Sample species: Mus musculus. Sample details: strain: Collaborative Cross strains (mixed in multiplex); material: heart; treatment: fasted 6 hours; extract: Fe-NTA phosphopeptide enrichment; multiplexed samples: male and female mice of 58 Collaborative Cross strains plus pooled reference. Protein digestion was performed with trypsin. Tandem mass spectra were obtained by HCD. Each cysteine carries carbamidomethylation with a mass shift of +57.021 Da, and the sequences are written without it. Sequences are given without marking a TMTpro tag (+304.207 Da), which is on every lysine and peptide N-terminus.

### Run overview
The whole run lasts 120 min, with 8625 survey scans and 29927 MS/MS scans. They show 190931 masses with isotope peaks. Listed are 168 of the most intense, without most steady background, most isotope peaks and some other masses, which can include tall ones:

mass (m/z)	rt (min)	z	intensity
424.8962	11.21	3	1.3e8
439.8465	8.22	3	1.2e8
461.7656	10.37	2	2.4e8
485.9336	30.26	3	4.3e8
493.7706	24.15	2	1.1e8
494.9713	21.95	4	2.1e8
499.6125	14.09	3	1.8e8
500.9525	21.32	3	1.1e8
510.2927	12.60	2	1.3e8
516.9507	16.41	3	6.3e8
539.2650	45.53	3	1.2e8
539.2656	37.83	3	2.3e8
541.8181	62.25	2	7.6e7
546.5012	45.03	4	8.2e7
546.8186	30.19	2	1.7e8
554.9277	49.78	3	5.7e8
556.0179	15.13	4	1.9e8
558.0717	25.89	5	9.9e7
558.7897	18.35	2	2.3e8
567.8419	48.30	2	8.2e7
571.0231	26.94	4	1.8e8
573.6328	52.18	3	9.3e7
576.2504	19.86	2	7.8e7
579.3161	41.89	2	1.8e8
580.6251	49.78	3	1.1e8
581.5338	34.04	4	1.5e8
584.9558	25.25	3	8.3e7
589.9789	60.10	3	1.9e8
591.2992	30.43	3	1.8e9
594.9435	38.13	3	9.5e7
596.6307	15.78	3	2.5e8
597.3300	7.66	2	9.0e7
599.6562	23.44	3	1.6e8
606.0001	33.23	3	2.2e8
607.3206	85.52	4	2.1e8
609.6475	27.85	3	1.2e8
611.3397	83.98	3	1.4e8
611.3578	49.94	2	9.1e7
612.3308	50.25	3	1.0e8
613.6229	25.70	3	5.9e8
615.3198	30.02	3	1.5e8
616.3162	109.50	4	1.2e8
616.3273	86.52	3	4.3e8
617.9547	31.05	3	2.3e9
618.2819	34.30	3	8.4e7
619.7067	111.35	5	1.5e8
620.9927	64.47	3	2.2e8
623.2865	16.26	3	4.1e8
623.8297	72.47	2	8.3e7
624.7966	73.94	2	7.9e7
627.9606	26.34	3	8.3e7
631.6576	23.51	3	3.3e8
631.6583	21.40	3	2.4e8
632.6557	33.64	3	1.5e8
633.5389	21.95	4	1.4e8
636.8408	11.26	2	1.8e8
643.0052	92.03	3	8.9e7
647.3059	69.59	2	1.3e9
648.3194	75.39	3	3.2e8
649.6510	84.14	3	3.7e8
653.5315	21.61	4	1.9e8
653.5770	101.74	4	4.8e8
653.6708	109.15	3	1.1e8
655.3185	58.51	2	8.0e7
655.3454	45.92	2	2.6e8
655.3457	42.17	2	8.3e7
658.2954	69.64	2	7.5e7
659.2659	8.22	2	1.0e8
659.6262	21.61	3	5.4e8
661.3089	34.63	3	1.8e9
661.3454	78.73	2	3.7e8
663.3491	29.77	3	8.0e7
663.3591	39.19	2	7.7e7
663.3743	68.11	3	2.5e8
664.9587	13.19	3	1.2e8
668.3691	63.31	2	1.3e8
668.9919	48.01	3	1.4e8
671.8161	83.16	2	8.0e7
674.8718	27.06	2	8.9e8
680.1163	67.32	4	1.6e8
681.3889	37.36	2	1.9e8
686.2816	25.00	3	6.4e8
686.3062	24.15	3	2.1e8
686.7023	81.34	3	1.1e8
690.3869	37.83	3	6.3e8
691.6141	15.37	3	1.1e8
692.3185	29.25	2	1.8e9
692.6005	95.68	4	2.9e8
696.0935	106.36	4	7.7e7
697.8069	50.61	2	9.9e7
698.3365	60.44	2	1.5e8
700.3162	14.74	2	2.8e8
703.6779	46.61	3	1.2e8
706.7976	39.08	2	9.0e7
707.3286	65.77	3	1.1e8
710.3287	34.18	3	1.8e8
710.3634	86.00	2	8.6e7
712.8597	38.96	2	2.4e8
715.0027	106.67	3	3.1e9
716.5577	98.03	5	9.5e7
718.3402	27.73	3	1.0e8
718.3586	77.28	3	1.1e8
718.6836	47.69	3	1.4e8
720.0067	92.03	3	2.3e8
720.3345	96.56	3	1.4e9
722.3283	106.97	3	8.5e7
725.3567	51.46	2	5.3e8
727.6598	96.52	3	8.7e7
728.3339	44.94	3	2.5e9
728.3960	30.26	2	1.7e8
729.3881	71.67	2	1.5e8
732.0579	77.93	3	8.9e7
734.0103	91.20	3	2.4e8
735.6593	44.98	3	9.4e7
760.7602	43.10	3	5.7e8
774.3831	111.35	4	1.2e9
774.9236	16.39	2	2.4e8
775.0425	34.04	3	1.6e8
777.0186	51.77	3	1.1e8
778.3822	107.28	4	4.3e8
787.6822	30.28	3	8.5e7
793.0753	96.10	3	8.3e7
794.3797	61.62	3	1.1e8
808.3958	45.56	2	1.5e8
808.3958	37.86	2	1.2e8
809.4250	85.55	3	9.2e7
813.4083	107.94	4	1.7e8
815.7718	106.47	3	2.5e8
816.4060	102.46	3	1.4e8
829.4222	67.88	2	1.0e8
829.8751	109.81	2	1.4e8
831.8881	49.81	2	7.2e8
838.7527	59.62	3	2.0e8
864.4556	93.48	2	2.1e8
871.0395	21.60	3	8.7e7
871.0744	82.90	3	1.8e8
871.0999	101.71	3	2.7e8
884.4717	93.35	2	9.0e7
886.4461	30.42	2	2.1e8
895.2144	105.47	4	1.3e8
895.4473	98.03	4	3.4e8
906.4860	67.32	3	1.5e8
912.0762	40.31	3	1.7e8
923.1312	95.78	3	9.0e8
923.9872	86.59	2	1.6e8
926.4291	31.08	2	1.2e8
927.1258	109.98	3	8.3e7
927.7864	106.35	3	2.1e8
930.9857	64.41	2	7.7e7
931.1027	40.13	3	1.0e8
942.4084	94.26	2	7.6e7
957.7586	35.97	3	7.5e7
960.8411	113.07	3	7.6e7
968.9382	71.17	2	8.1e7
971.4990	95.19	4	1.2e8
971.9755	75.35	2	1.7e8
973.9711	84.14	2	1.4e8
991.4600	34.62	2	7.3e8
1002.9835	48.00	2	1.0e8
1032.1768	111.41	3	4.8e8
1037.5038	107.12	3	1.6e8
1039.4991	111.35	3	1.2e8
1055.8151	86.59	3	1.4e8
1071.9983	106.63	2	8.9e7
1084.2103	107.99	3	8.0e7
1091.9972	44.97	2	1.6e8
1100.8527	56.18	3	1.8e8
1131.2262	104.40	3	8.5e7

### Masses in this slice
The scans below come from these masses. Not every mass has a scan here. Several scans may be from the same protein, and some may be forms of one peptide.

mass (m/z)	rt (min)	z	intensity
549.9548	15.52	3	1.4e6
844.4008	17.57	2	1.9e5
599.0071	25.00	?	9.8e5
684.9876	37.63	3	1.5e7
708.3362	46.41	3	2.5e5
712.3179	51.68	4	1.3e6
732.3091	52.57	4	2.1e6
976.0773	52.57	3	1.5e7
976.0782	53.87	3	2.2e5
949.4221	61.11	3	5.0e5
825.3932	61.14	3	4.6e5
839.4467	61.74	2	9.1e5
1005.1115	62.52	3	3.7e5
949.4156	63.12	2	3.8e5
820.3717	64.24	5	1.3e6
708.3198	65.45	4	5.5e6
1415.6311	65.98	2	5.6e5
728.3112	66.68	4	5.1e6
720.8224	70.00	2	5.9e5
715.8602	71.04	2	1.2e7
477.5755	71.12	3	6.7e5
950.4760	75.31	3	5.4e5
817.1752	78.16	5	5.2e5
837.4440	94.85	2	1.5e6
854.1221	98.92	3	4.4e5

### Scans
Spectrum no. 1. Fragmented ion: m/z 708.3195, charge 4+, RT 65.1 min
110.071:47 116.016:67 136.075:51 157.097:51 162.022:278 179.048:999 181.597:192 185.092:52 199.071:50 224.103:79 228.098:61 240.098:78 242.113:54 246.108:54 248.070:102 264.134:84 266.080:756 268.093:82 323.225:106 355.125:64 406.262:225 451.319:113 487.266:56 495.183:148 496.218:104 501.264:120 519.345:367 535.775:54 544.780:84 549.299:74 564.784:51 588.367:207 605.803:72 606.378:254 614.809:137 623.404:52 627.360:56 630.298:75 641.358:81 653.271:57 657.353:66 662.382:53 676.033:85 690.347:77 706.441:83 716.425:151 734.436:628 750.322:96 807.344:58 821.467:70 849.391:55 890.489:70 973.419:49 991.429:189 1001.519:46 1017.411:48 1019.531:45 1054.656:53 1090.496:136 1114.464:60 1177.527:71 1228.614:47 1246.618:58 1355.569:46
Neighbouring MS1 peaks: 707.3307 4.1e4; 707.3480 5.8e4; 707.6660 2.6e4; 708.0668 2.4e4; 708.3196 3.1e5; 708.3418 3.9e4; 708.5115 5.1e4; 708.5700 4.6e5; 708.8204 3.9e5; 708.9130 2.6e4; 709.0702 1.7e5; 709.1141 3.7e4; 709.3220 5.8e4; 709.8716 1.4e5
Peak annotations: 179.048 = y1 +C | 266.080 = y2 +S | 1017.411 = y9 | 1114.464 = y10 +P | 1355.569 = y13 +PSG | 406.262 = b1 +T | 519.345 = b2 +L | 606.378 = b3 +S | 734.436 = b4 +Q | 821.467 = b5 +S | 248.070 = y2-H2O | 588.367 = b3-H2O | 716.425 = b4-H2O | 890.489 = b6-H3PO4 | 1019.531 = b7-H3PO4 | 706.441 = a4 | 157.097 = internal-PS-CO | 185.092 = internal-PS | 224.103 = internal-PSG-H2O | 228.098 = internal-SGT-H2O | 242.113 = internal-PSG | 246.108 = internal-SGT | 653.271 = internal-PGHTME | 110.071 = imm. H
Interpretation: TLSQSS[Phospho]ESGTLPSGPPGHTMEVSC
Confidence: fair
Lower-ranked matches: TLSQSSES[Phospho]GTLPSGPPGHTMEVSC (speculative); TLSQSSESGT[Phospho]LPSGPPGHTMEVSC (speculative)
Positional isomers that this scan does not fully resolve.
From: Protein NDRG2 (Ndrg2, Q9QYG0)

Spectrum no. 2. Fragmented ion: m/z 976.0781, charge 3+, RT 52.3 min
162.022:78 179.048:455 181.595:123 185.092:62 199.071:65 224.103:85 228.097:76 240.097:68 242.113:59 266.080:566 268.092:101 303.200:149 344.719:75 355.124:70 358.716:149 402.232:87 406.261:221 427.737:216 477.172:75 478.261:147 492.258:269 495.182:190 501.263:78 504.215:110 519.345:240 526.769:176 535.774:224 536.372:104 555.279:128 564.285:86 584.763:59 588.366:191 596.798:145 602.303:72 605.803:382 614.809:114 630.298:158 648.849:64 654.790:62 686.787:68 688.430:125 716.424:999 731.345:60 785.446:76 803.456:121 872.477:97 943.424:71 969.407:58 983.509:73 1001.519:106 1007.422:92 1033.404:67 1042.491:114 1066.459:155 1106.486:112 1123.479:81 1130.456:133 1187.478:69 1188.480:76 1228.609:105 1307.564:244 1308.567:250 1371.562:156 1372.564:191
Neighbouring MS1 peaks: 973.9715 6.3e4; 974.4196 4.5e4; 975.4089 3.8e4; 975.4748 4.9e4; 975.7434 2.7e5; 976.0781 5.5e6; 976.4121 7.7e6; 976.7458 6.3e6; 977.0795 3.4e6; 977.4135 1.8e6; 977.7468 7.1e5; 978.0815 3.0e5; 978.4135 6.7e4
Peak annotations: 179.048 = y1 +C | 266.080 = y2 +S | 1033.404 = y9 | 1130.456 = y10 +P | 1187.478 = y11 +G | 1371.562 = y13 +PS | 406.261 = b1 +T | 519.345 = b2 +L | 969.407 = y9-CH4SO | 1066.459 = y10-CH4SO | 1123.479 = y11-CH4SO | 1307.564 = y13-CH4SO | 588.366 = b3-H3PO4 | 716.424 = b4-H3PO4 | 803.456 = b5-H3PO4 | 943.424 = prec-H3PO4^3 | 224.103 = internal-PSG-H2O | 242.113 = internal-PSG | 1188.480 = y11 isotope | 1308.567 = y13-CH4SO isotope | 1372.564 = y13 isotope
Interpretation: TLS[Phospho]QSS[Phospho]ESGTLPSGPPGHTM[Oxidation]EVSC
Confidence: tentative
Lower-ranked matches: TLS[Phospho]QSSES[Phospho]GTLPSGPPGHTM[Oxidation]EVSC (speculative); TLS[Phospho]QSSESGT[Phospho]LPSGPPGHTM[Oxidation]EVSC (speculative)
Positional isomers that this scan does not fully resolve.
From: Protein NDRG2 (Ndrg2, Q9QYG0)

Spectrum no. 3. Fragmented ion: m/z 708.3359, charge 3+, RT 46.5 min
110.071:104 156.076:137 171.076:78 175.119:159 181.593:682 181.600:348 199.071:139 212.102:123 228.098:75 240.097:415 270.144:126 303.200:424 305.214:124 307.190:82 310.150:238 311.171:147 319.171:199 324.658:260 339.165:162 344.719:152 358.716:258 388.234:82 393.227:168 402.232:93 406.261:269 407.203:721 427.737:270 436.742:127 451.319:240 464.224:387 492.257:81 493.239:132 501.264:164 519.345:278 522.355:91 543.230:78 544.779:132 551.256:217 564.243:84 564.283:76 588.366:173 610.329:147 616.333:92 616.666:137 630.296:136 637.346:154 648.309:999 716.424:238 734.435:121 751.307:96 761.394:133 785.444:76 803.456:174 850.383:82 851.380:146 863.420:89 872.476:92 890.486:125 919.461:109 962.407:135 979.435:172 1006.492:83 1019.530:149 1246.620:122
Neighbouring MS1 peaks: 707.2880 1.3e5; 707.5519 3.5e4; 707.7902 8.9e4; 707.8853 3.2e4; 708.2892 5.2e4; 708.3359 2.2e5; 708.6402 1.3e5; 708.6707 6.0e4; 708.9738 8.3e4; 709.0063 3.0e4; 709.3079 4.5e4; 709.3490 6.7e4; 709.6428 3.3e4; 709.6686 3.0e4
Peak annotations: 156.076 = y1 +H | 310.150 = y3 +PG | 407.203 = y4 +P | 464.224 = y5 +G | 551.256 = y6 +S | 648.309 = y7 +P | 324.658 = y7^2 | 761.394 = y8 +L | 919.461 = y10 +GT | 1006.492 = y11 +S | 406.261 = b1 +T | 519.345 = b2 +L | 734.435 = b4 +SQ | 630.296 = y7-H2O | 588.366 = b3-H2O | 716.424 = b4-H2O | 803.456 = b5-H3PO4 | 890.486 = b6-H3PO4 | 1019.530 = b7-H3PO4 | 339.165 = internal-PSGP | 493.239 = internal-PSGPPG | 110.071 = imm. H | 305.214 = tag ion
Interpretation: TLSQS[Phospho]SESGTLPSGPPGH
Confidence: fair
Lower-ranked matches: TLS[Phospho]QSSESGTLPSGPPGH (speculative)
Positional isomers that this scan does not fully resolve.
From: Protein NDRG2 (Ndrg2, Q9QYG0)

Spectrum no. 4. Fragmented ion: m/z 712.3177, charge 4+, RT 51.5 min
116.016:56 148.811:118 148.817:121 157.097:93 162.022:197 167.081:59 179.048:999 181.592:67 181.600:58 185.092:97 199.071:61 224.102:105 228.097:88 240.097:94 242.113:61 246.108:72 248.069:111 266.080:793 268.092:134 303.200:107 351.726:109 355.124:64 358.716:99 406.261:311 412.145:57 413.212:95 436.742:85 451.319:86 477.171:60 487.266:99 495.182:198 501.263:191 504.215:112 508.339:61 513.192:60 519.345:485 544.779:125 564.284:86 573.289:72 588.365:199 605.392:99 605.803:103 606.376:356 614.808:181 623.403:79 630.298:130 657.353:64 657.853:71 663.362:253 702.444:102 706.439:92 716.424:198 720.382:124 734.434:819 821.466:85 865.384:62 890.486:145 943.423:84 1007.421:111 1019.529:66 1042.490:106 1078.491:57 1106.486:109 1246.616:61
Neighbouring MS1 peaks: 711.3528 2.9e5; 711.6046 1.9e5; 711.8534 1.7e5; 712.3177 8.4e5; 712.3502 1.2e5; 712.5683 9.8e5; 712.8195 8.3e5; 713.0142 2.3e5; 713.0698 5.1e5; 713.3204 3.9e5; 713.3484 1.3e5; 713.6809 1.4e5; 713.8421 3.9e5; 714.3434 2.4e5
Peak annotations: 179.048 = y1 +C | 266.080 = y2 +S | 865.384 = y17^2 | 406.261 = b1 +T | 519.345 = b2 +L | 606.376 = b3 +S | 734.434 = b4 +Q | 821.466 = b5 +S | 248.069 = y2-H2O | 588.365 = b3-H2O | 716.424 = b4-H2O | 890.486 = b6-H3PO4 | 1019.529 = b7-H3PO4 | 706.439 = a4 | 157.097 = internal-PS-CO | 167.081 = internal-PS-H2O | 185.092 = internal-PS | 224.102 = internal-PSG-H2O | 228.097 = internal-SGT-H2O | 242.113 = internal-PSG | 246.108 = internal-SGT
Interpretation: TLSQSS[Phospho]ESGTLPSGPPGHTM[Oxidation]EVSC
Confidence: tentative
Lower-ranked matches: TLSQSSES[Phospho]GTLPSGPPGHTM[Oxidation]EVSC (speculative); TLSQSSESGTLPS[Phospho]GPPGHTM[Oxidation]EVSC (speculative); TLSQSSESGT[Phospho]LPSGPPGHTM[Oxidation]EVSC (speculative)
Positional isomers that this scan does not fully resolve.
From: Protein NDRG2 (Ndrg2, Q9QYG0)

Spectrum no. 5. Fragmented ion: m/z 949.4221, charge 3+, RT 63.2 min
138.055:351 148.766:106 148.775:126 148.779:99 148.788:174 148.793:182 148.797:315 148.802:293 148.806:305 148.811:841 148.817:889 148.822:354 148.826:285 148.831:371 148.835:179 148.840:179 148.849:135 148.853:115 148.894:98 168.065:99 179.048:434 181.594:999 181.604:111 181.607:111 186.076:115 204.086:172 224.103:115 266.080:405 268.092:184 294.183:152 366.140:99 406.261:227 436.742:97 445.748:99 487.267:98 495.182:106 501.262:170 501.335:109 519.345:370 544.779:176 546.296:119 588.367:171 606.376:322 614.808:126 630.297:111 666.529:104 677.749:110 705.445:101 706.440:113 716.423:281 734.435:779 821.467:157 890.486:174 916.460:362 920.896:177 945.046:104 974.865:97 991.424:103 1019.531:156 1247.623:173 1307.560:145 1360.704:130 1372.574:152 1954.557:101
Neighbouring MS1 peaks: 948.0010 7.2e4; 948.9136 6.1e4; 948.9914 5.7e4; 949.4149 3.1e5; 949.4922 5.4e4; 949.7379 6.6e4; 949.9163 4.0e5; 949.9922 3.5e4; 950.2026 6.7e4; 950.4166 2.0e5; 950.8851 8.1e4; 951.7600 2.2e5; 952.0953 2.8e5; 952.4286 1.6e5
Peak annotations: 179.048 = y1 +C | 266.080 = y2 +S | 406.261 = b1 +T | 519.345 = b2 +L | 606.376 = b3 +S | 734.435 = b4 +Q | 821.467 = b5 +S | 1307.560 = y13-CH4SO | 920.896 = y18-H2O^2 | 501.335 = b2-H2O | 588.367 = b3-H2O | 716.423 = b4-H2O | 890.486 = b6-H3PO4 | 1019.531 = b7-H3PO4 | 706.440 = a4
Interpretation: TLSQSS[Phospho]ESGTLPSGPPGHTM[Oxidation]EVSC
Confidence: good
From: Protein NDRG2 (Ndrg2, Q9QYG0)

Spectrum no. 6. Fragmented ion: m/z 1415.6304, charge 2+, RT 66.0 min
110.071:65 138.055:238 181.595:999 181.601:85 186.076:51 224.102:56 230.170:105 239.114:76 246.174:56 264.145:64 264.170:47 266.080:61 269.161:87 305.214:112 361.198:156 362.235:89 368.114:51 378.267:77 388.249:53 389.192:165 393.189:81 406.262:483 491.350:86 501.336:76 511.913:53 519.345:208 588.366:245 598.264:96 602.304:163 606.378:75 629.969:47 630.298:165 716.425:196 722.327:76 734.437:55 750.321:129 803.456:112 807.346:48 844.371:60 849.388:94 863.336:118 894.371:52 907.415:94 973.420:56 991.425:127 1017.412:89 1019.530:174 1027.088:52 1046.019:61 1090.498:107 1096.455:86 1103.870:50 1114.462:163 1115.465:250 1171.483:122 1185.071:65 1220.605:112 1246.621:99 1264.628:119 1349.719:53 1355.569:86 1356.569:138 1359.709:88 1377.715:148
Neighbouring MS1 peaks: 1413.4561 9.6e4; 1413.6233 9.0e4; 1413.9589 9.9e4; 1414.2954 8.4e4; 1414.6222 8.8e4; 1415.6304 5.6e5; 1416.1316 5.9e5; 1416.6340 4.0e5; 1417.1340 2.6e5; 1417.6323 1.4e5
Relative to scan 5, this peptide measures about 16.00 Da lighter. The peaks in common include scan 5's b1, b2, b3, b4 and y2.
Peak annotations: 266.080 = y2 +SC | 863.336 = y7 | 1017.412 = y9 +PG | 1114.462 = y10 +P | 1171.483 = y11 +G | 1355.569 = y13 +PS | 406.262 = b1 +T | 519.345 = b2 +L | 606.378 = b3 +S | 734.437 = b4 +Q | 1096.455 = y10-H2O | 501.336 = b2-H2O | 588.366 = b3-H2O | 716.425 = b4-H2O | 803.456 = b5-H3PO4 | 1019.530 = b7-H3PO4 | 1264.628 = b10-H3PO4 | 1377.715 = b11-H3PO4 | 378.267 = a1 | 491.350 = a2 | 389.192 = internal-PPGH | 393.189 = internal-PGHT | 110.071 = imm. H | 305.214 = tag ion | 1356.569 = y13 isotope
Interpretation: TLSQS[Phospho]SESGTLPSGPPGHTMEVSC
Confidence: tentative
Lower-ranked matches: TLSQSS[Phospho]ESGTLPSGPPGHTMEVSC (speculative); TLSQSSES[Phospho]GTLPSGPPGHTMEVSC (speculative); TLSQSSESGT[Phospho]LPSGPPGHTMEVSC (speculative)
Positional isomers that this scan does not fully resolve.
From: Protein NDRG2 (Ndrg2, Q9QYG0)

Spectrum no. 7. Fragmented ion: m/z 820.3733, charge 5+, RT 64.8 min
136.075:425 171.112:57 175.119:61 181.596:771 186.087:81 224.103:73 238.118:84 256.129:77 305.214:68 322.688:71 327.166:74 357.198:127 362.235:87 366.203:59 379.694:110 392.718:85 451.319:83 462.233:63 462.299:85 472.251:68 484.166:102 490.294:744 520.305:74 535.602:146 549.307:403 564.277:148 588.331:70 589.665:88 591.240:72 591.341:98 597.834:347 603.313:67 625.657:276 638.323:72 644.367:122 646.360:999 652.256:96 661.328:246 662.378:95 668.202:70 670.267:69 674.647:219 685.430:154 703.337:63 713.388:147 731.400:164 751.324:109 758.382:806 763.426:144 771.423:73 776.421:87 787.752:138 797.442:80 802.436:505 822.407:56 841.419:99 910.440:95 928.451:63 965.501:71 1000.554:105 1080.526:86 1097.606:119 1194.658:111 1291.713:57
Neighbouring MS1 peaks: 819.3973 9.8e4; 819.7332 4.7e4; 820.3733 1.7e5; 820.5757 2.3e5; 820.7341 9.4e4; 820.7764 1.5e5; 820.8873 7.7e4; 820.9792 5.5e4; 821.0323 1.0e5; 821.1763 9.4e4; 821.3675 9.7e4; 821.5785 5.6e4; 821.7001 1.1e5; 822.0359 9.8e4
Peak annotations: 175.119 = y1 +R | 564.277 = y4 +PYE | 661.328 = y5 +P | 758.382 = y6 +P | 379.694 = y6^2 | 362.235 = b1 +G | 490.294 = b2 +Q | 644.367 = b4 +PG | 731.400 = b5 +S | 802.436 = b6 +A | 965.501 = b7 +Y | 1080.526 = b8 +D | 841.419 = y7-H3PO4 | 928.451 = y8-H3PO4 | 713.388 = b5-H2O | 462.299 = a2 | 238.118 = internal-PSA-H2O | 256.129 = internal-PSA | 327.166 = internal-PSAA | 591.240 = internal-PGSAYD | 603.313 = internal-PSAAYL | 136.075 = imm. Y | 305.214 = tag ion
Interpretation: GQPGSAYDGTGQPSAAYLSM[Oxidation]SQGAVANANST[Phospho]PPPYER
Confidence: fair
Lower-ranked matches: GQPGSAYDGTGQPSAAYLSM[Oxidation]SQGAVANANS[Phospho]TPPPYER (speculative)
Positional isomers that this scan does not fully resolve.
From: RNA-binding protein 14 (Rbm14, Q8C2Q3)

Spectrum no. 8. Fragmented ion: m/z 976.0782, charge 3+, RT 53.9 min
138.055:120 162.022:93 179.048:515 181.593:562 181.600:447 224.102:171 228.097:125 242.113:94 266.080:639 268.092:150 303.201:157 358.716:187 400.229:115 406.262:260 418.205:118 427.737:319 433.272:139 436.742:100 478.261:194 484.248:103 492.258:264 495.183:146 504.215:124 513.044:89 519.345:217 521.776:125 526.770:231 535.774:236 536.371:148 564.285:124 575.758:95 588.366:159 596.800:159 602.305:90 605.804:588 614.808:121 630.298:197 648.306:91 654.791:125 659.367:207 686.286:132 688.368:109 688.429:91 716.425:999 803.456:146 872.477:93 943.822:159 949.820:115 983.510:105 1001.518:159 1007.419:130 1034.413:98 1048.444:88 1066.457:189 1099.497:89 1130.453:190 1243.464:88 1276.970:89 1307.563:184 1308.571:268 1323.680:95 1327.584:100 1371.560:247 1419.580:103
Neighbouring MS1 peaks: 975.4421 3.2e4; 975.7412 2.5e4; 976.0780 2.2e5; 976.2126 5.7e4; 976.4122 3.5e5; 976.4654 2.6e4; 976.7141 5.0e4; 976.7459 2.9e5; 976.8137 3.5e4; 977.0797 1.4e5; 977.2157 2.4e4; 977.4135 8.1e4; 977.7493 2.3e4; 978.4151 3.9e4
Relative to scan 5, the neutral mass is about 79.97 Da heavier. Shared peaks include scan 5's b1, b2, y1 and y2.
Peak annotations: 179.048 = y1 +C | 266.080 = y2 +S | 1130.453 = y10 | 1371.560 = y13 +PSG | 686.286 = y13^2 | 406.262 = b1 +T | 519.345 = b2 +L | 1066.457 = y10-CH4SO | 1307.563 = y13-CH4SO | 588.366 = b3-H3PO4 | 716.425 = b4-H3PO4 | 803.456 = b5-H3PO4 | 1099.497 = b7-H3PO4 | 224.102 = internal-PSG-H2O | 242.113 = internal-PSG | 1308.571 = y13-CH4SO isotope
Interpretation: TLS[Phospho]QSS[Phospho]ESGTLPSGPPGHTM[Oxidation]EVSC
Confidence: tentative
Lower-ranked matches: TLS[Phospho]QSSES[Phospho]GTLPSGPPGHTM[Oxidation]EVSC (speculative); TLS[Phospho]QSSESGT[Phospho]LPSGPPGHTM[Oxidation]EVSC (speculative)
Positional isomers that this scan does not fully resolve.
From: Protein NDRG2 (Ndrg2, Q9QYG0), if the peptide is right

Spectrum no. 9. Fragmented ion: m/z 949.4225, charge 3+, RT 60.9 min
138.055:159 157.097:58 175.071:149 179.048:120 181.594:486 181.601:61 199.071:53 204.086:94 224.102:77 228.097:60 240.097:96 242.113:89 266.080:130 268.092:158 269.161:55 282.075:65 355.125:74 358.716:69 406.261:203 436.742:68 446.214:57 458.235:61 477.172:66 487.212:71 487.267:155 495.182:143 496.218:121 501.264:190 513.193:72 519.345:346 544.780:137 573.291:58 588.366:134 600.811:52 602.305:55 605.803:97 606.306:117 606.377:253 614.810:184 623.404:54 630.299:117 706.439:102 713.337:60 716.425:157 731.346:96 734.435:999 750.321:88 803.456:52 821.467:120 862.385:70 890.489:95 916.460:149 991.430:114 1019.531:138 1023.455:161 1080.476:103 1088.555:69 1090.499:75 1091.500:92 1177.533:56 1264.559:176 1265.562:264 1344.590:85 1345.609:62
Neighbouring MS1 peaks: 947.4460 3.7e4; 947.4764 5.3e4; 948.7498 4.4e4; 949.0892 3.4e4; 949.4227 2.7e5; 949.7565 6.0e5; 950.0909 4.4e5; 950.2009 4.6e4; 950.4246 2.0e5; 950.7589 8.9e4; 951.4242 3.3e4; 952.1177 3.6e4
The same precursor as scan 5, but 2 min earlier. The peaks in common include scan 5's b1, b2, b3, b4, b5, y1 and y2.
Peak annotations: 179.048 = y1 +C | 266.080 = y2 +S | 406.261 = b1 +T | 519.345 = b2 +L | 606.377 = b3 +S | 734.435 = b4 +Q | 821.467 = b5 +S | 588.366 = b3-H2O | 716.425 = b4-H2O | 803.456 = b5-H2O | 890.489 = b6-H3PO4 | 1019.531 = b7-H3PO4 | 1344.590 = b10-H2O | 706.439 = a4 | 224.102 = internal-PSG-H2O | 242.113 = internal-PSG
Interpretation: TLSQSS[Phospho]ESGTLPSGPPGHTM[Oxidation]EVSC
Confidence: fair
Lower-ranked matches: TLSQSSES[Phospho]GTLPSGPPGHTM[Oxidation]EVSC (speculative)
Positional isomers that this scan does not fully resolve.
From: Protein NDRG2 (Ndrg2, Q9QYG0), if the peptide is right

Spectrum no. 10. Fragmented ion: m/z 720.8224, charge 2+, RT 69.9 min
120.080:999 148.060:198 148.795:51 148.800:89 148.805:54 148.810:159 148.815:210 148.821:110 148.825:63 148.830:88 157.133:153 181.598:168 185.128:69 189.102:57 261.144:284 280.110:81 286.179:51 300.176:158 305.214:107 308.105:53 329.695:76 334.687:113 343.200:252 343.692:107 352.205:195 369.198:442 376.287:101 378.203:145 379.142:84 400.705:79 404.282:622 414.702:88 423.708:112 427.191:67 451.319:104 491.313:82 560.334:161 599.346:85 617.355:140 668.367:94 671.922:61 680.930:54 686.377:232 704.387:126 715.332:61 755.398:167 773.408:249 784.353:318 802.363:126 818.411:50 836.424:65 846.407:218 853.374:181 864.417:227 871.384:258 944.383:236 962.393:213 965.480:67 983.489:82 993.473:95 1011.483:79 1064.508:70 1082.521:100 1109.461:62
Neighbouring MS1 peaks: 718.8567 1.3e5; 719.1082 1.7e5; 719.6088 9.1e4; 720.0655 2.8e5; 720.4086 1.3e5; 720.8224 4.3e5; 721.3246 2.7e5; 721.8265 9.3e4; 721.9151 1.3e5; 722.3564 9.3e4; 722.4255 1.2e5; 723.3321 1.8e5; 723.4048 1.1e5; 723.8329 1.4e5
Peak annotations: 148.060 = y1 +E | 261.144 = y2 +L | 404.282 = b1 +V | 491.313 = b2 +S | 715.332 = b4 +S[Phospho]G | 802.363 = b5 +S | 962.393 = b6 +C | 1109.461 = b7 +F | 560.334 = b3-H3PO4 | 617.355 = b4-H3PO4 | 704.387 = b5-H3PO4 | 784.353 = b5-H2O | 864.417 = b6-H3PO4 | 944.383 = b6-H2O | 1011.483 = b7-H3PO4 | 1082.521 = b8-H3PO4 | 376.287 = a1 | 157.133 = internal-AL-CO | 185.128 = internal-AL | 280.110 = internal-CF-CO | 308.105 = internal-CF | 379.142 = internal-CFA | 120.080 = imm. F | 305.214 = tag ion
Interpretation: VSS[Phospho]GSCFALE
Confidence: firm
From: Mitochondrial carrier homolog 1 (Mtch1, Q791T5)

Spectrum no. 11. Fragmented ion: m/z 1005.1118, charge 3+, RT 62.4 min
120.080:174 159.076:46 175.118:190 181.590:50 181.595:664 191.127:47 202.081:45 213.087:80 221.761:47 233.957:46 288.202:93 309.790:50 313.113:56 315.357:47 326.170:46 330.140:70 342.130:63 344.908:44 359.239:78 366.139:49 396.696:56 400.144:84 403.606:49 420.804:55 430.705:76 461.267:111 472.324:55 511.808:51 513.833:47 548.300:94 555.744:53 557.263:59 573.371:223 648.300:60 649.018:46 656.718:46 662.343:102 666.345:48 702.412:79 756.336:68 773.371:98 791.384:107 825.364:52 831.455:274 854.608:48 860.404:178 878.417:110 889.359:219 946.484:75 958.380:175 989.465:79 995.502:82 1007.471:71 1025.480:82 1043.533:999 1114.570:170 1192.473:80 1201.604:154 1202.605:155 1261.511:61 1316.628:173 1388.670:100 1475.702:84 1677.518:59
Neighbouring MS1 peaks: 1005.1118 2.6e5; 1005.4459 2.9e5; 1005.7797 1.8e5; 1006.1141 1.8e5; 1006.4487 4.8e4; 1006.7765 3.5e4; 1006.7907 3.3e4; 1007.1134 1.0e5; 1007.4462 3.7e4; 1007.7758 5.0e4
Peak annotations: 175.118 = y1 +R | 288.202 = y2 +L | 359.239 = y3 +A | 472.324 = y4 +L | 573.371 = y5 +T | 702.412 = y6 +E | 831.455 = y7 +E | 946.484 = y8 +D | 1043.533 = y9 +P | 1114.570 = y10 +A | 1201.604 = y11 +S | 1316.628 = y12 +D | 889.359 = b5 | 461.267 = b2-H3PO4 | 548.300 = b3-H3PO4 | 662.343 = b4-H3PO4 | 791.384 = b5-H3PO4 | 878.417 = b6-H3PO4 | 958.380 = b6-H2O | 1025.480 = b7-H3PO4 | 1192.473 = b8-H2O | 159.076 = internal-SA | 202.081 = internal-SN | 213.087 = internal-PD | 330.140 = internal-SNQ | 342.130 = internal-PDE | 120.080 = imm. F | 1202.605 = y11 isotope
Interpretation: SS[Phospho]SNESFSSNQSADSAPDEETLALR
Confidence: tentative
Lower-ranked matches: SSS[Phospho]NESFSSNQSADSAPDEETLALR (speculative); S[Phospho]SSNESFSSNQSADSAPDEETLALR (speculative)
Positional isomers that this scan does not fully resolve.
From: Uncharacterized protein KIAA0513 (Kiaa0513, Q8R0A7)

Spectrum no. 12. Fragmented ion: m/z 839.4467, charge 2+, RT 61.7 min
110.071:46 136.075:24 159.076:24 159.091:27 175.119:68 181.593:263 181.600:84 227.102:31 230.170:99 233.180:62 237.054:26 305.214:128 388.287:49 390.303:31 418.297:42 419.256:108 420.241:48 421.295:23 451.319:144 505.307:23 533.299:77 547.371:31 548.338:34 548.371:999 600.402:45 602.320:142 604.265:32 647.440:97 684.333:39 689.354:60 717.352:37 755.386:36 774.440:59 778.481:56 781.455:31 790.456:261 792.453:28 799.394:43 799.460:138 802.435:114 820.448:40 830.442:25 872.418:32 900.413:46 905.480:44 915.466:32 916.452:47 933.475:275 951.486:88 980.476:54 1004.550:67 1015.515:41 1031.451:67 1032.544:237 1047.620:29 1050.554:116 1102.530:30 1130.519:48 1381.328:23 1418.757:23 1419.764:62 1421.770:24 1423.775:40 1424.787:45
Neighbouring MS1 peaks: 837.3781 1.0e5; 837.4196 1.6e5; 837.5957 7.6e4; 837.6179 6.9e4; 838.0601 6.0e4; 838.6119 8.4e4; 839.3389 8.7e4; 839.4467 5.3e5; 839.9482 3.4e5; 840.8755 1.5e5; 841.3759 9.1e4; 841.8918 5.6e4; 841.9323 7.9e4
Peak annotations: 451.319 = y1 +K | 548.371 = y2 +P | 647.440 = y3 +V | 778.481 = y4 +M | 419.256 = b1 +N | 533.299 = b2 +N | 900.413 = b5 +S[Phospho]SL | 1031.451 = b6 +M | 1130.519 = b7 +V | 1047.620 = y7-H3PO4 | 602.320 = b3-H3PO4 | 689.354 = b4-H3PO4 | 802.435 = b5-H3PO4 | 933.475 = b6-H3PO4 | 1032.544 = b7-H3PO4 | 505.307 = a2 | 872.418 = a5 | 1102.530 = a7 | 790.456 = prec-H3PO4^2 | 830.442 = prec-H2O^2 | 305.214 = tag ion
Interpretation: NNS[Phospho]SLMVPK
Confidence: good
Lower-ranked matches: NNSS[Phospho]LMVPK (speculative)
Positional isomers that this scan does not fully resolve.
From: ATP-sensitive inward rectifier potassium channel 8 (Kcnj8, P97794)

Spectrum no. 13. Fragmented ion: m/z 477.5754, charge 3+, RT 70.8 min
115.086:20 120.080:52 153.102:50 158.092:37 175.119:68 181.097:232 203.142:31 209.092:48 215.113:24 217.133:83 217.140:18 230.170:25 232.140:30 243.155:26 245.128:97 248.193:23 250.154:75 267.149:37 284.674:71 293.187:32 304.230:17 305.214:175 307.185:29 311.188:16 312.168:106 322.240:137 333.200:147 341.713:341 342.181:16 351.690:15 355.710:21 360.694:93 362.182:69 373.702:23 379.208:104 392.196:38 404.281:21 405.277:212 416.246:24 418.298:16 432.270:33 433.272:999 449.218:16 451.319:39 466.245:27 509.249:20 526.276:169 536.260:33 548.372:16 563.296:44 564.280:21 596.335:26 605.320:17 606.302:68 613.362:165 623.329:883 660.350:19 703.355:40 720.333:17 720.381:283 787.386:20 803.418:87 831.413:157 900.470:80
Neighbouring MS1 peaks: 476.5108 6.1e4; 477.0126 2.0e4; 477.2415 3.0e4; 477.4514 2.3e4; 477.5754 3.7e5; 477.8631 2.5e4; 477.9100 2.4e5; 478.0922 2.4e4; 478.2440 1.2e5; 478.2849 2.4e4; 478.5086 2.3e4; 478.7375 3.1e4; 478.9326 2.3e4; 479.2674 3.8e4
Peak annotations: 175.119 = y1 +R | 232.140 = y2 +G | 379.208 = y3 +F | 526.276 = y4 +F | 623.329 = y5 +P | 312.168 = y5^2 | 720.381 = y6 +P | 360.694 = y6^2 | 433.272 = b1 +Q | 158.092 = y1-NH3 | 215.113 = y2-NH3 | 362.182 = y3-NH3 | 509.249 = y4-NH3 | 606.302 = y5-NH3 | 703.355 = y6-NH3 | 803.418 = y7-H3PO4 | 900.470 = y8-H3PO4 | 613.362 = b3-H3PO4 | 405.277 = a1 | 217.133 = internal-PF-CO | 245.128 = internal-PF | 342.181 = internal-PPF | 392.196 = internal-PFF | 449.218 = internal-PFFG | 120.080 = imm. F | 305.214 = tag ion
Interpretation: QPT[Phospho]PPFFGR
Confidence: firm
From: RNA-binding protein 14 (Rbm14, Q8C2Q3)

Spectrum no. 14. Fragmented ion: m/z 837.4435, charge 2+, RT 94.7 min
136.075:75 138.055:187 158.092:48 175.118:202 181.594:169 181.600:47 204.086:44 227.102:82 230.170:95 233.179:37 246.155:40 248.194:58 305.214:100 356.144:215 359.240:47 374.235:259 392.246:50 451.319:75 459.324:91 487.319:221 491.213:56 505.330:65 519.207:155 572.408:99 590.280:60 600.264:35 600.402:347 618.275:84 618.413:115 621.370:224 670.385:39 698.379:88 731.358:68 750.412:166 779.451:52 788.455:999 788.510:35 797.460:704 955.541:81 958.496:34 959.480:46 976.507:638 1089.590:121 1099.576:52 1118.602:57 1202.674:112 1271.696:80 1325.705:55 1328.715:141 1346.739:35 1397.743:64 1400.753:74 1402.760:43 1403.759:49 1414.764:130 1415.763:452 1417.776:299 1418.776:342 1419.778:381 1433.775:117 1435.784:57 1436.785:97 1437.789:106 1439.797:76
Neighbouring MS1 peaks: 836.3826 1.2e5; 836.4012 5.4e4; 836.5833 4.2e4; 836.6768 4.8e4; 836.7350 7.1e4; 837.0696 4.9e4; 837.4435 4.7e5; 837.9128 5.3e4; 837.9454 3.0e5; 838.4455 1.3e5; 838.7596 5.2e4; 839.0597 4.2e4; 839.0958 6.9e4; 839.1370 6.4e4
Peak annotations: 175.118 = y1 +R | 246.155 = y2 +A | 359.240 = y3 +L | 621.370 = y5 +YV | 750.412 = y6 +E | 976.507 = y8 +PE | 1089.590 = y9 +I | 1202.674 = y10 +I | 698.379 = b3 +S[Phospho]II | 158.092 = y1-NH3 | 958.496 = y8-H2O | 959.480 = y8-NH3 | 487.319 = b2-H3PO4 | 600.402 = b3-H3PO4 | 955.541 = b6-H3PO4 | 1118.602 = b7-H3PO4 | 670.385 = a3 | 788.455 = prec-H3PO4^2 | 356.144 = internal-PEE | 519.207 = internal-PEEY | 618.275 = internal-PEEYV | 731.358 = internal-PEEYVL | 136.075 = imm. Y | 305.214 = tag ion
Interpretation: S[Phospho]IIPEEYVLAR
Confidence: firm
From: ATP-sensitive inward rectifier potassium channel 8 (Kcnj8, P97794)

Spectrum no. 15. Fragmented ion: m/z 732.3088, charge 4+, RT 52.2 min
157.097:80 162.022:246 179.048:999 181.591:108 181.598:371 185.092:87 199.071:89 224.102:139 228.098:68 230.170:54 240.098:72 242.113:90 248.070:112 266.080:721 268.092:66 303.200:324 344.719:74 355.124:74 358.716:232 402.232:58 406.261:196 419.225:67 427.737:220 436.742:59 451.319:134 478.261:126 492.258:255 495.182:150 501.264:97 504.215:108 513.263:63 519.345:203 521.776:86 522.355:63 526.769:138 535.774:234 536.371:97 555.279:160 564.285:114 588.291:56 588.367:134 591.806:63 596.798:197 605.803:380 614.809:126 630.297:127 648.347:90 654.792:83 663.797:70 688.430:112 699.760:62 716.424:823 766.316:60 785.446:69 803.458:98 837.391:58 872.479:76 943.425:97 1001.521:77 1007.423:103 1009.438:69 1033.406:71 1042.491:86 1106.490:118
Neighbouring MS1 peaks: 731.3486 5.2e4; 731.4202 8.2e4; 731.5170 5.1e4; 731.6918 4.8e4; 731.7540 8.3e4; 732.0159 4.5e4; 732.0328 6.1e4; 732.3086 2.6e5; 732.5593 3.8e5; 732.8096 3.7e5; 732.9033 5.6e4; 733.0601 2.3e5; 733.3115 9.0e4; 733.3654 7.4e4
Peak annotations: 179.048 = y1 +C | 266.080 = y2 +S | 1033.406 = y9 | 406.261 = b1 +T | 519.345 = b2 +L | 248.070 = y2-H2O | 588.367 = b3-H3PO4 | 716.424 = b4-H3PO4 | 803.458 = b5-H3PO4 | 224.102 = internal-PSG-H2O | 242.113 = internal-PSG
Interpretation: TLS[Phospho]QSS[Phospho]ESGTLPSGPPGHTM[Oxidation]EVSC
Confidence: tentative
Lower-ranked matches: TLS[Phospho]QSSES[Phospho]GTLPSGPPGHTM[Oxidation]EVSC (speculative); TLS[Phospho]QSSESGTLPS[Phospho]GPPGHTM[Oxidation]EVSC (speculative); TLS[Phospho]QSSESGT[Phospho]LPSGPPGHTM[Oxidation]EVSC (speculative)
Positional isomers that this scan does not fully resolve.
From: Protein NDRG2 (Ndrg2, Q9QYG0)

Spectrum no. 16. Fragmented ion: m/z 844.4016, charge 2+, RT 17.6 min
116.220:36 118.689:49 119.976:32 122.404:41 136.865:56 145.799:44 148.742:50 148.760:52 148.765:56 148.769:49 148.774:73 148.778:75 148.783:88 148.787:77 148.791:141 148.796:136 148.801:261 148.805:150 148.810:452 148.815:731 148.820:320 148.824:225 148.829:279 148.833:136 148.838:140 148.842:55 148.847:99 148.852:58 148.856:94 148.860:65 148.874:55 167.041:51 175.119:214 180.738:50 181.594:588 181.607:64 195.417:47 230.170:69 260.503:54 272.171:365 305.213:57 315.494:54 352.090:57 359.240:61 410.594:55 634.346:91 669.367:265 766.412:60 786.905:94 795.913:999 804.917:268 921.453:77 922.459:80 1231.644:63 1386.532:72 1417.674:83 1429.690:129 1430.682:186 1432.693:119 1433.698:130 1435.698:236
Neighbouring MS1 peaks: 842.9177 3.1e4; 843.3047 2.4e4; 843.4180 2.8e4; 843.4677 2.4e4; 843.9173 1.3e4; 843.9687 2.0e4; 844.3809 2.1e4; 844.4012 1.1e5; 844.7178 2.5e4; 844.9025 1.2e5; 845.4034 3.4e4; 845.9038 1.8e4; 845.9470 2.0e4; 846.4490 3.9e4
Peak annotations: 175.119 = y1 +R | 272.171 = y2 +P | 634.346 = b4 | 921.453 = b7 +TAD | 669.367 = y7-H3PO4 | 1231.644 = b11-H2O | 305.213 = tag ion | 922.459 = b7 isotope
Interpretation: NSGATADAGSIS[Phospho]PR
Confidence: fair
Lower-ranked matches: NSGATADAGS[Phospho]ISPR (speculative)
Positional isomers that this scan does not fully resolve.
From: DNA excision repair protein ERCC-5 (Ercc5, P35689)

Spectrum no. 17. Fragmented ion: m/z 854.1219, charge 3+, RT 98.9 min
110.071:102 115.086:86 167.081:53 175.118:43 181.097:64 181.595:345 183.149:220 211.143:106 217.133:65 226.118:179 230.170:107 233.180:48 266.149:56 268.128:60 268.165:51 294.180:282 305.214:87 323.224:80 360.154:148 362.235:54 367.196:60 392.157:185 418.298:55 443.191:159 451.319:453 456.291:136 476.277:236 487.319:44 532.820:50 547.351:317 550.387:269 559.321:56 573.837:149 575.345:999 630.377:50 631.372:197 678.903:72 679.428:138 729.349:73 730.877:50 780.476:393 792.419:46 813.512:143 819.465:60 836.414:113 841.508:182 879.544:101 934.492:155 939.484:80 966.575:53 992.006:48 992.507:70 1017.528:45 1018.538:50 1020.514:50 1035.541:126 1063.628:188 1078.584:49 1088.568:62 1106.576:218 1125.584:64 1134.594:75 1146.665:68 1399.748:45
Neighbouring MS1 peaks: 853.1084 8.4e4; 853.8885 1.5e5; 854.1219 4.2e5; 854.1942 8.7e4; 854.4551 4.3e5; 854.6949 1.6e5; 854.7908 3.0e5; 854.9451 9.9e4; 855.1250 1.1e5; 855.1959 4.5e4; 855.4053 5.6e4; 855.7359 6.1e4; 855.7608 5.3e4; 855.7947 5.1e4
Peak annotations: 451.319 = y1 +K | 550.387 = y2 +V | 679.428 = y3 +E | 780.476 = y4 +T | 879.544 = y5 +V | 966.575 = y6 +S | 1063.628 = y7 +P | 362.235 = b1 +G | 476.277 = b3 +GG | 575.345 = b4 +V | 819.465 = b6 +PF | 934.492 = b7 +D | 1035.541 = b8 +T | 1106.576 = b9 +A | 1146.665 = y8-H3PO4 | 573.837 = y8-H3PO4^2 | 630.377 = y9-H3PO4^2 | 678.903 = y10-H3PO4^2 | 1017.528 = b8-H2O | 1088.568 = b9-H2O | 1399.748 = b12-H3PO4 | 547.351 = a4 | 1078.584 = a9 | 183.149 = internal-PL-CO | 211.143 = internal-PL | 360.154 = internal-PFD | 392.157 = internal-PLT[Phospho] | 305.214 = tag ion | 1018.538 = b8-H2O isotope
Interpretation: GGGVPFDTAPLT[Phospho]PSVTEVK
Confidence: firm
From: DNA excision repair protein ERCC-5 (Ercc5, P35689)

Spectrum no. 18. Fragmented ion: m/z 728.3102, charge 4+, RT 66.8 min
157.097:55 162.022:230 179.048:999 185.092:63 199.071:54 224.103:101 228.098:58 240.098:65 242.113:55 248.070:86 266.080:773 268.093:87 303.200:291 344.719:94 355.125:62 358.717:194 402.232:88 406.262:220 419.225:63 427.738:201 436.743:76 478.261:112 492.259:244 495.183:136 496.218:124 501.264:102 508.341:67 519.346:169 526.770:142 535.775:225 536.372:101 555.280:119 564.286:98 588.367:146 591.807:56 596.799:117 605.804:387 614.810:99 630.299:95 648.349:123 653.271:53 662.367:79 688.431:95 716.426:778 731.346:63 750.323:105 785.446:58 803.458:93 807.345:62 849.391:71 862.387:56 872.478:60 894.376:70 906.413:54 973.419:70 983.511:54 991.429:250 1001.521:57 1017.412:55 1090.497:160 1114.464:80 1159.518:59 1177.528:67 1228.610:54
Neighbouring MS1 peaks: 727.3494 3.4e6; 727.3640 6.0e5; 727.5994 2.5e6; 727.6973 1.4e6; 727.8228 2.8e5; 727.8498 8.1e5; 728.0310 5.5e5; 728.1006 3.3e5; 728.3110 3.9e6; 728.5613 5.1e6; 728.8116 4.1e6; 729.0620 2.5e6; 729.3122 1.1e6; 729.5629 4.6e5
Peak annotations: 179.048 = y1 +C | 266.080 = y2 +S | 1017.412 = y9 | 1114.464 = y10 +P | 406.262 = b1 +T | 519.346 = b2 +L | 248.070 = y2-H2O | 588.367 = b3-H3PO4 | 716.426 = b4-H3PO4 | 803.458 = b5-H3PO4 | 224.103 = internal-PSG-H2O | 242.113 = internal-PSG | 653.271 = internal-PGHTME
Interpretation: TLS[Phospho]QSS[Phospho]ESGTLPSGPPGHTMEVSC
Confidence: tentative
Lower-ranked matches: TLS[Phospho]QSSES[Phospho]GTLPSGPPGHTMEVSC (speculative); TLS[Phospho]QSSESGTLPS[Phospho]GPPGHTMEVSC (speculative); TLS[Phospho]QSSESGT[Phospho]LPSGPPGHTMEVSC (speculative)
Positional isomers that this scan does not fully resolve.
From: Protein NDRG2 (Ndrg2, Q9QYG0)

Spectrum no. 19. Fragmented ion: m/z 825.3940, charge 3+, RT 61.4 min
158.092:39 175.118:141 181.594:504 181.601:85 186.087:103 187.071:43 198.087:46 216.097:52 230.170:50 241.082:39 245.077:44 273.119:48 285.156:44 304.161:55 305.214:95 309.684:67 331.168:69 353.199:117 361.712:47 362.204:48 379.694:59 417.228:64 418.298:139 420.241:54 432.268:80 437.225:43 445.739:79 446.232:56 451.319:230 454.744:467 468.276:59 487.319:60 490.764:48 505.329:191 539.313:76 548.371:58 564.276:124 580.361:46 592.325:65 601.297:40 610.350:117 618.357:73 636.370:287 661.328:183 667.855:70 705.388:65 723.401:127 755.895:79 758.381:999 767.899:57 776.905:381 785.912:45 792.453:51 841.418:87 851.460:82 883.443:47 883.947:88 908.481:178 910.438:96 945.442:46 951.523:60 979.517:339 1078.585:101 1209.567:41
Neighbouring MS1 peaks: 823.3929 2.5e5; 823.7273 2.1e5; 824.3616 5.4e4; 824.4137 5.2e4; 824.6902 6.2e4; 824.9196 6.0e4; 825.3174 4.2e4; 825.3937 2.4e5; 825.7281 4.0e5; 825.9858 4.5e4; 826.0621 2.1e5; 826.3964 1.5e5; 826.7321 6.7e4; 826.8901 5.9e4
Peak annotations: 175.118 = y1 +R | 304.161 = y2 +E | 564.276 = y4 +PY | 661.328 = y5 +P | 331.168 = y5^2 | 758.381 = y6 +P | 379.694 = y6^2 | 418.298 = b1 +L | 505.329 = b2 +S | 636.370 = b3 +M | 723.401 = b4 +S | 851.460 = b5 +Q | 908.481 = b6 +G | 979.517 = b7 +A | 1078.585 = b8 +V | 158.092 = y1-NH3 | 841.418 = y7-H3PO4 | 487.319 = b2-H2O | 618.357 = b3-H2O | 705.388 = b4-H2O | 951.523 = a7 | 186.087 = internal-QG | 198.087 = internal-SQ-H2O | 216.097 = internal-SQ | 273.119 = internal-SQG | 285.156 = internal-VAN | 305.214 = tag ion
Interpretation: LSMSQGAVANANST[Phospho]PPPYER
Confidence: good
Lower-ranked matches: LSMSQGAVANANS[Phospho]TPPPYER (speculative)
Positional isomers that this scan does not fully resolve.
From: RNA-binding protein 14 (Rbm14, Q8C2Q3)

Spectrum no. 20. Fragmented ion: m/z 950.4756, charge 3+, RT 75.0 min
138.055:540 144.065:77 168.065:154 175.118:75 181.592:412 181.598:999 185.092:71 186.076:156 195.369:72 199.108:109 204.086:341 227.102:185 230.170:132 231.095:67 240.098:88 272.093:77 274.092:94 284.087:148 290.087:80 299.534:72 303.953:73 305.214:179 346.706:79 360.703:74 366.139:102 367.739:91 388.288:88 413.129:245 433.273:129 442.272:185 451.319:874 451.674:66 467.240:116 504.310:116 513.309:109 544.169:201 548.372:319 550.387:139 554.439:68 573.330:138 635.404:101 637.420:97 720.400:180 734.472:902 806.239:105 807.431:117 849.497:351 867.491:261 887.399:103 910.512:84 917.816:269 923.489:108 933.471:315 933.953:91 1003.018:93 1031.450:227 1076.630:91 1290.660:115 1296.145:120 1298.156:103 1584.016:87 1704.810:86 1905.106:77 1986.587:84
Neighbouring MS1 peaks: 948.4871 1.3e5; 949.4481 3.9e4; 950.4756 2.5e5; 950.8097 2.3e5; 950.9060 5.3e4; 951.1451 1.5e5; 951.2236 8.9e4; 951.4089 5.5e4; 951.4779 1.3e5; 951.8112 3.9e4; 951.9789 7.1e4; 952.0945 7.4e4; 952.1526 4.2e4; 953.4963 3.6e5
Peak annotations: 451.319 = y1 +K | 550.387 = y2 +V | 637.420 = y3 +S | 734.472 = y4 +P | 367.739 = y4^2 | 849.497 = y5 +D | 1076.630 = y8 +AGV | 433.273 = b1 +Q | 504.310 = b2 +A | 573.330 = b3-H3PO4 | 720.400 = b4-H3PO4 | 807.431 = b5-H3PO4 | 887.399 = b5-H2O | 1031.450 = b7-H2O | 1290.660 = b10-H3PO4 | 917.816 = prec-H3PO4^3 | 305.214 = tag ion
Interpretation: QAS[Phospho]FSGSPEIAQGEAGVDPSVK
Confidence: good
From: Transcription factor HIVEP2 (Hivep2, Q3UHF7)

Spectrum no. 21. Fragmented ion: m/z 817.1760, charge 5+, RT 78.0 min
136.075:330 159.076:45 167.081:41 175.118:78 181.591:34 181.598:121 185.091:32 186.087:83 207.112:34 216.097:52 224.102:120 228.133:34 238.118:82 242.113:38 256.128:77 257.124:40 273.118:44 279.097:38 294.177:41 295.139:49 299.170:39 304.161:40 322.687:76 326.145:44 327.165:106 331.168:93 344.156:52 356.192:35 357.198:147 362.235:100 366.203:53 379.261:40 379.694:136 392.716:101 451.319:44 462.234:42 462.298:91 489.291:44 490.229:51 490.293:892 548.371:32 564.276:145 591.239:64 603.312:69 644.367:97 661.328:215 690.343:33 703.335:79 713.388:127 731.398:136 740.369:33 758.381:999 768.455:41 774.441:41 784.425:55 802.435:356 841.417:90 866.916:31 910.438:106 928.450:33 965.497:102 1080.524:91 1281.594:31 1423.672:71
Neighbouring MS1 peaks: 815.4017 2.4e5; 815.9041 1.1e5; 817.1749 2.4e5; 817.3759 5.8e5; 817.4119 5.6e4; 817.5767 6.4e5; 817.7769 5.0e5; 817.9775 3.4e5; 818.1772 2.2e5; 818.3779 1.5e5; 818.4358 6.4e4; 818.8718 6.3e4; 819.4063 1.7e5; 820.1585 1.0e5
Against scan 19, the neutral mass is about 1607.68 Da heavier. The peaks in common include that scan's y1, y2, y4, y5, y5^2, y6 and y6^2.
Peak annotations: 175.118 = y1 +R | 304.161 = y2 +E | 564.276 = y4 +PY | 661.328 = y5 +P | 331.168 = y5^2 | 758.381 = y6 +P | 379.694 = y6^2 | 362.235 = b1 +G | 490.293 = b2 +Q | 644.367 = b4 +PG | 731.398 = b5 +S | 802.435 = b6 +A | 965.497 = b7 +Y | 1080.524 = b8 +D | 1423.672 = b12 | 740.369 = y6-H2O | 841.417 = y7-H3PO4 | 928.450 = y8-H3PO4 | 713.388 = b5-H2O | 784.425 = b6-H2O | 462.298 = a2 | 774.441 = a6 | 159.076 = internal-SA | 167.081 = internal-PS-H2O | 185.091 = internal-PS | 186.087 = internal-GQ | 216.097 = internal-SQ | 224.102 = internal-PGS-H2O | 228.133 = internal-GAV | 238.118 = internal-PSA-H2O | 242.113 = internal-PGS | 256.128 = internal-PSA | 257.124 = internal-QGA | 273.118 = internal-SQG | 279.097 = internal-YD | 299.170 = internal-GAVA | 327.165 = internal-PSAA | 344.156 = internal-GTGQ | 356.192 = internal-QGAV | 490.229 = internal-PSAAY | 591.239 = internal-PGSAYD | 603.312 = internal-PSAAYL | 136.075 = imm. Y
Interpretation: GQPGSAYDGTGQPSAAYLSMSQGAVANANST[Phospho]PPPYER
Confidence: fair
Lower-ranked matches: GQPGSAYDGTGQPSAAYLSMSQGAVANANS[Phospho]TPPPYER (speculative)
Positional isomers that this scan does not fully resolve.
From: RNA-binding protein 14 (Rbm14, Q8C2Q3)

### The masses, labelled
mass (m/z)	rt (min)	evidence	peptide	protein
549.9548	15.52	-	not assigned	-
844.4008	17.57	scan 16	NSGATADAGSIS[Phospho]PR (site uncertain)	Ercc5
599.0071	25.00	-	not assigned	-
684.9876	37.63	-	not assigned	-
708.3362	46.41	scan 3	TLSQS[Phospho]SESGTLPSGPPGH (site uncertain)	Ndrg2
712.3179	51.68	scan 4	TLSQSS[Phospho]ESGTLPSGPPGHTM[Oxidation]EVSC (site uncertain)	Ndrg2
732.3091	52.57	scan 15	TLS[Phospho]QSS[Phospho]ESGTLPSGPPGHTM[Oxidation]EVSC (site uncertain)	Ndrg2
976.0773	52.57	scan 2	TLS[Phospho]QSS[Phospho]ESGTLPSGPPGHTM[Oxidation]EVSC (site uncertain)	Ndrg2
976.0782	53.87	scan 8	TLS[Phospho]QSS[Phospho]ESGTLPSGPPGHTM[Oxidation]EVSC (uncertain)	Ndrg2, if the peptide is right
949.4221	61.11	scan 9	TLSQSS[Phospho]ESGTLPSGPPGHTM[Oxidation]EVSC (uncertain)	Ndrg2, if the peptide is right
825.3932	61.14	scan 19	LSMSQGAVANANST[Phospho]PPPYER (site uncertain)	Rbm14
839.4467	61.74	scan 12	NNS[Phospho]SLMVPK (site uncertain)	Kcnj8
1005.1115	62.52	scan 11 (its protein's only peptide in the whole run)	SS[Phospho]SNESFSSNQSADSAPDEETLALR (site uncertain)	Kiaa0513 (rests on one peptide)
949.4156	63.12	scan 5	TLSQSS[Phospho]ESGTLPSGPPGHTM[Oxidation]EVSC	Ndrg2
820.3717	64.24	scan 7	GQPGSAYDGTGQPSAAYLSM[Oxidation]SQGAVANANST[Phospho]PPPYER (site uncertain)	Rbm14
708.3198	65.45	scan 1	TLSQSS[Phospho]ESGTLPSGPPGHTMEVSC (site uncertain)	Ndrg2
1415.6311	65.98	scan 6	TLSQS[Phospho]SESGTLPSGPPGHTMEVSC (site uncertain)	Ndrg2
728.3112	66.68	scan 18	TLS[Phospho]QSS[Phospho]ESGTLPSGPPGHTMEVSC (site uncertain)	Ndrg2
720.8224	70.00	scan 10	VSS[Phospho]GSCFALE	Mtch1
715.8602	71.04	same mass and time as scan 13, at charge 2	QPT[Phospho]PPFFGR	Rbm14
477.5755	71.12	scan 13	QPT[Phospho]PPFFGR	Rbm14
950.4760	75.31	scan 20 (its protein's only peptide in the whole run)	QAS[Phospho]FSGSPEIAQGEAGVDPSVK	Hivep2 (rests on one peptide)
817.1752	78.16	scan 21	GQPGSAYDGTGQPSAAYLSMSQGAVANANST[Phospho]PPPYER (site uncertain)	Rbm14
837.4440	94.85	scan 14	S[Phospho]IIPEEYVLAR	Kcnj8
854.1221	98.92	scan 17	GGGVPFDTAPLT[Phospho]PSVTEVK	Ercc5

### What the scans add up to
- Scans 1, 2, 3, 4, 5, 6, 15 and 18: 2 peptides of Protein NDRG2 (Ndrg2, Q9QYG0). These scans cover residues 348-371 of its 371 residues. Scans 8 and 9 may belong here too.
- Scans 7, 13, 19 and 21: 3 peptides of RNA-binding protein 14 (Rbm14, Q8C2Q3). These scans cover residues 204-212 and 542-578 of its 669 residues.
- Scans 12 and 14: 2 peptides of ATP-sensitive inward rectifier potassium channel 8 (Kcnj8, P97794). These scans cover residues 6-16 and 401-409 of its 424 residues.
- Scans 16 and 17: 2 peptides of DNA excision repair protein ERCC-5 (Ercc5, P35689). These scans cover residues 373-386 and 433-451 of its 1170 residues.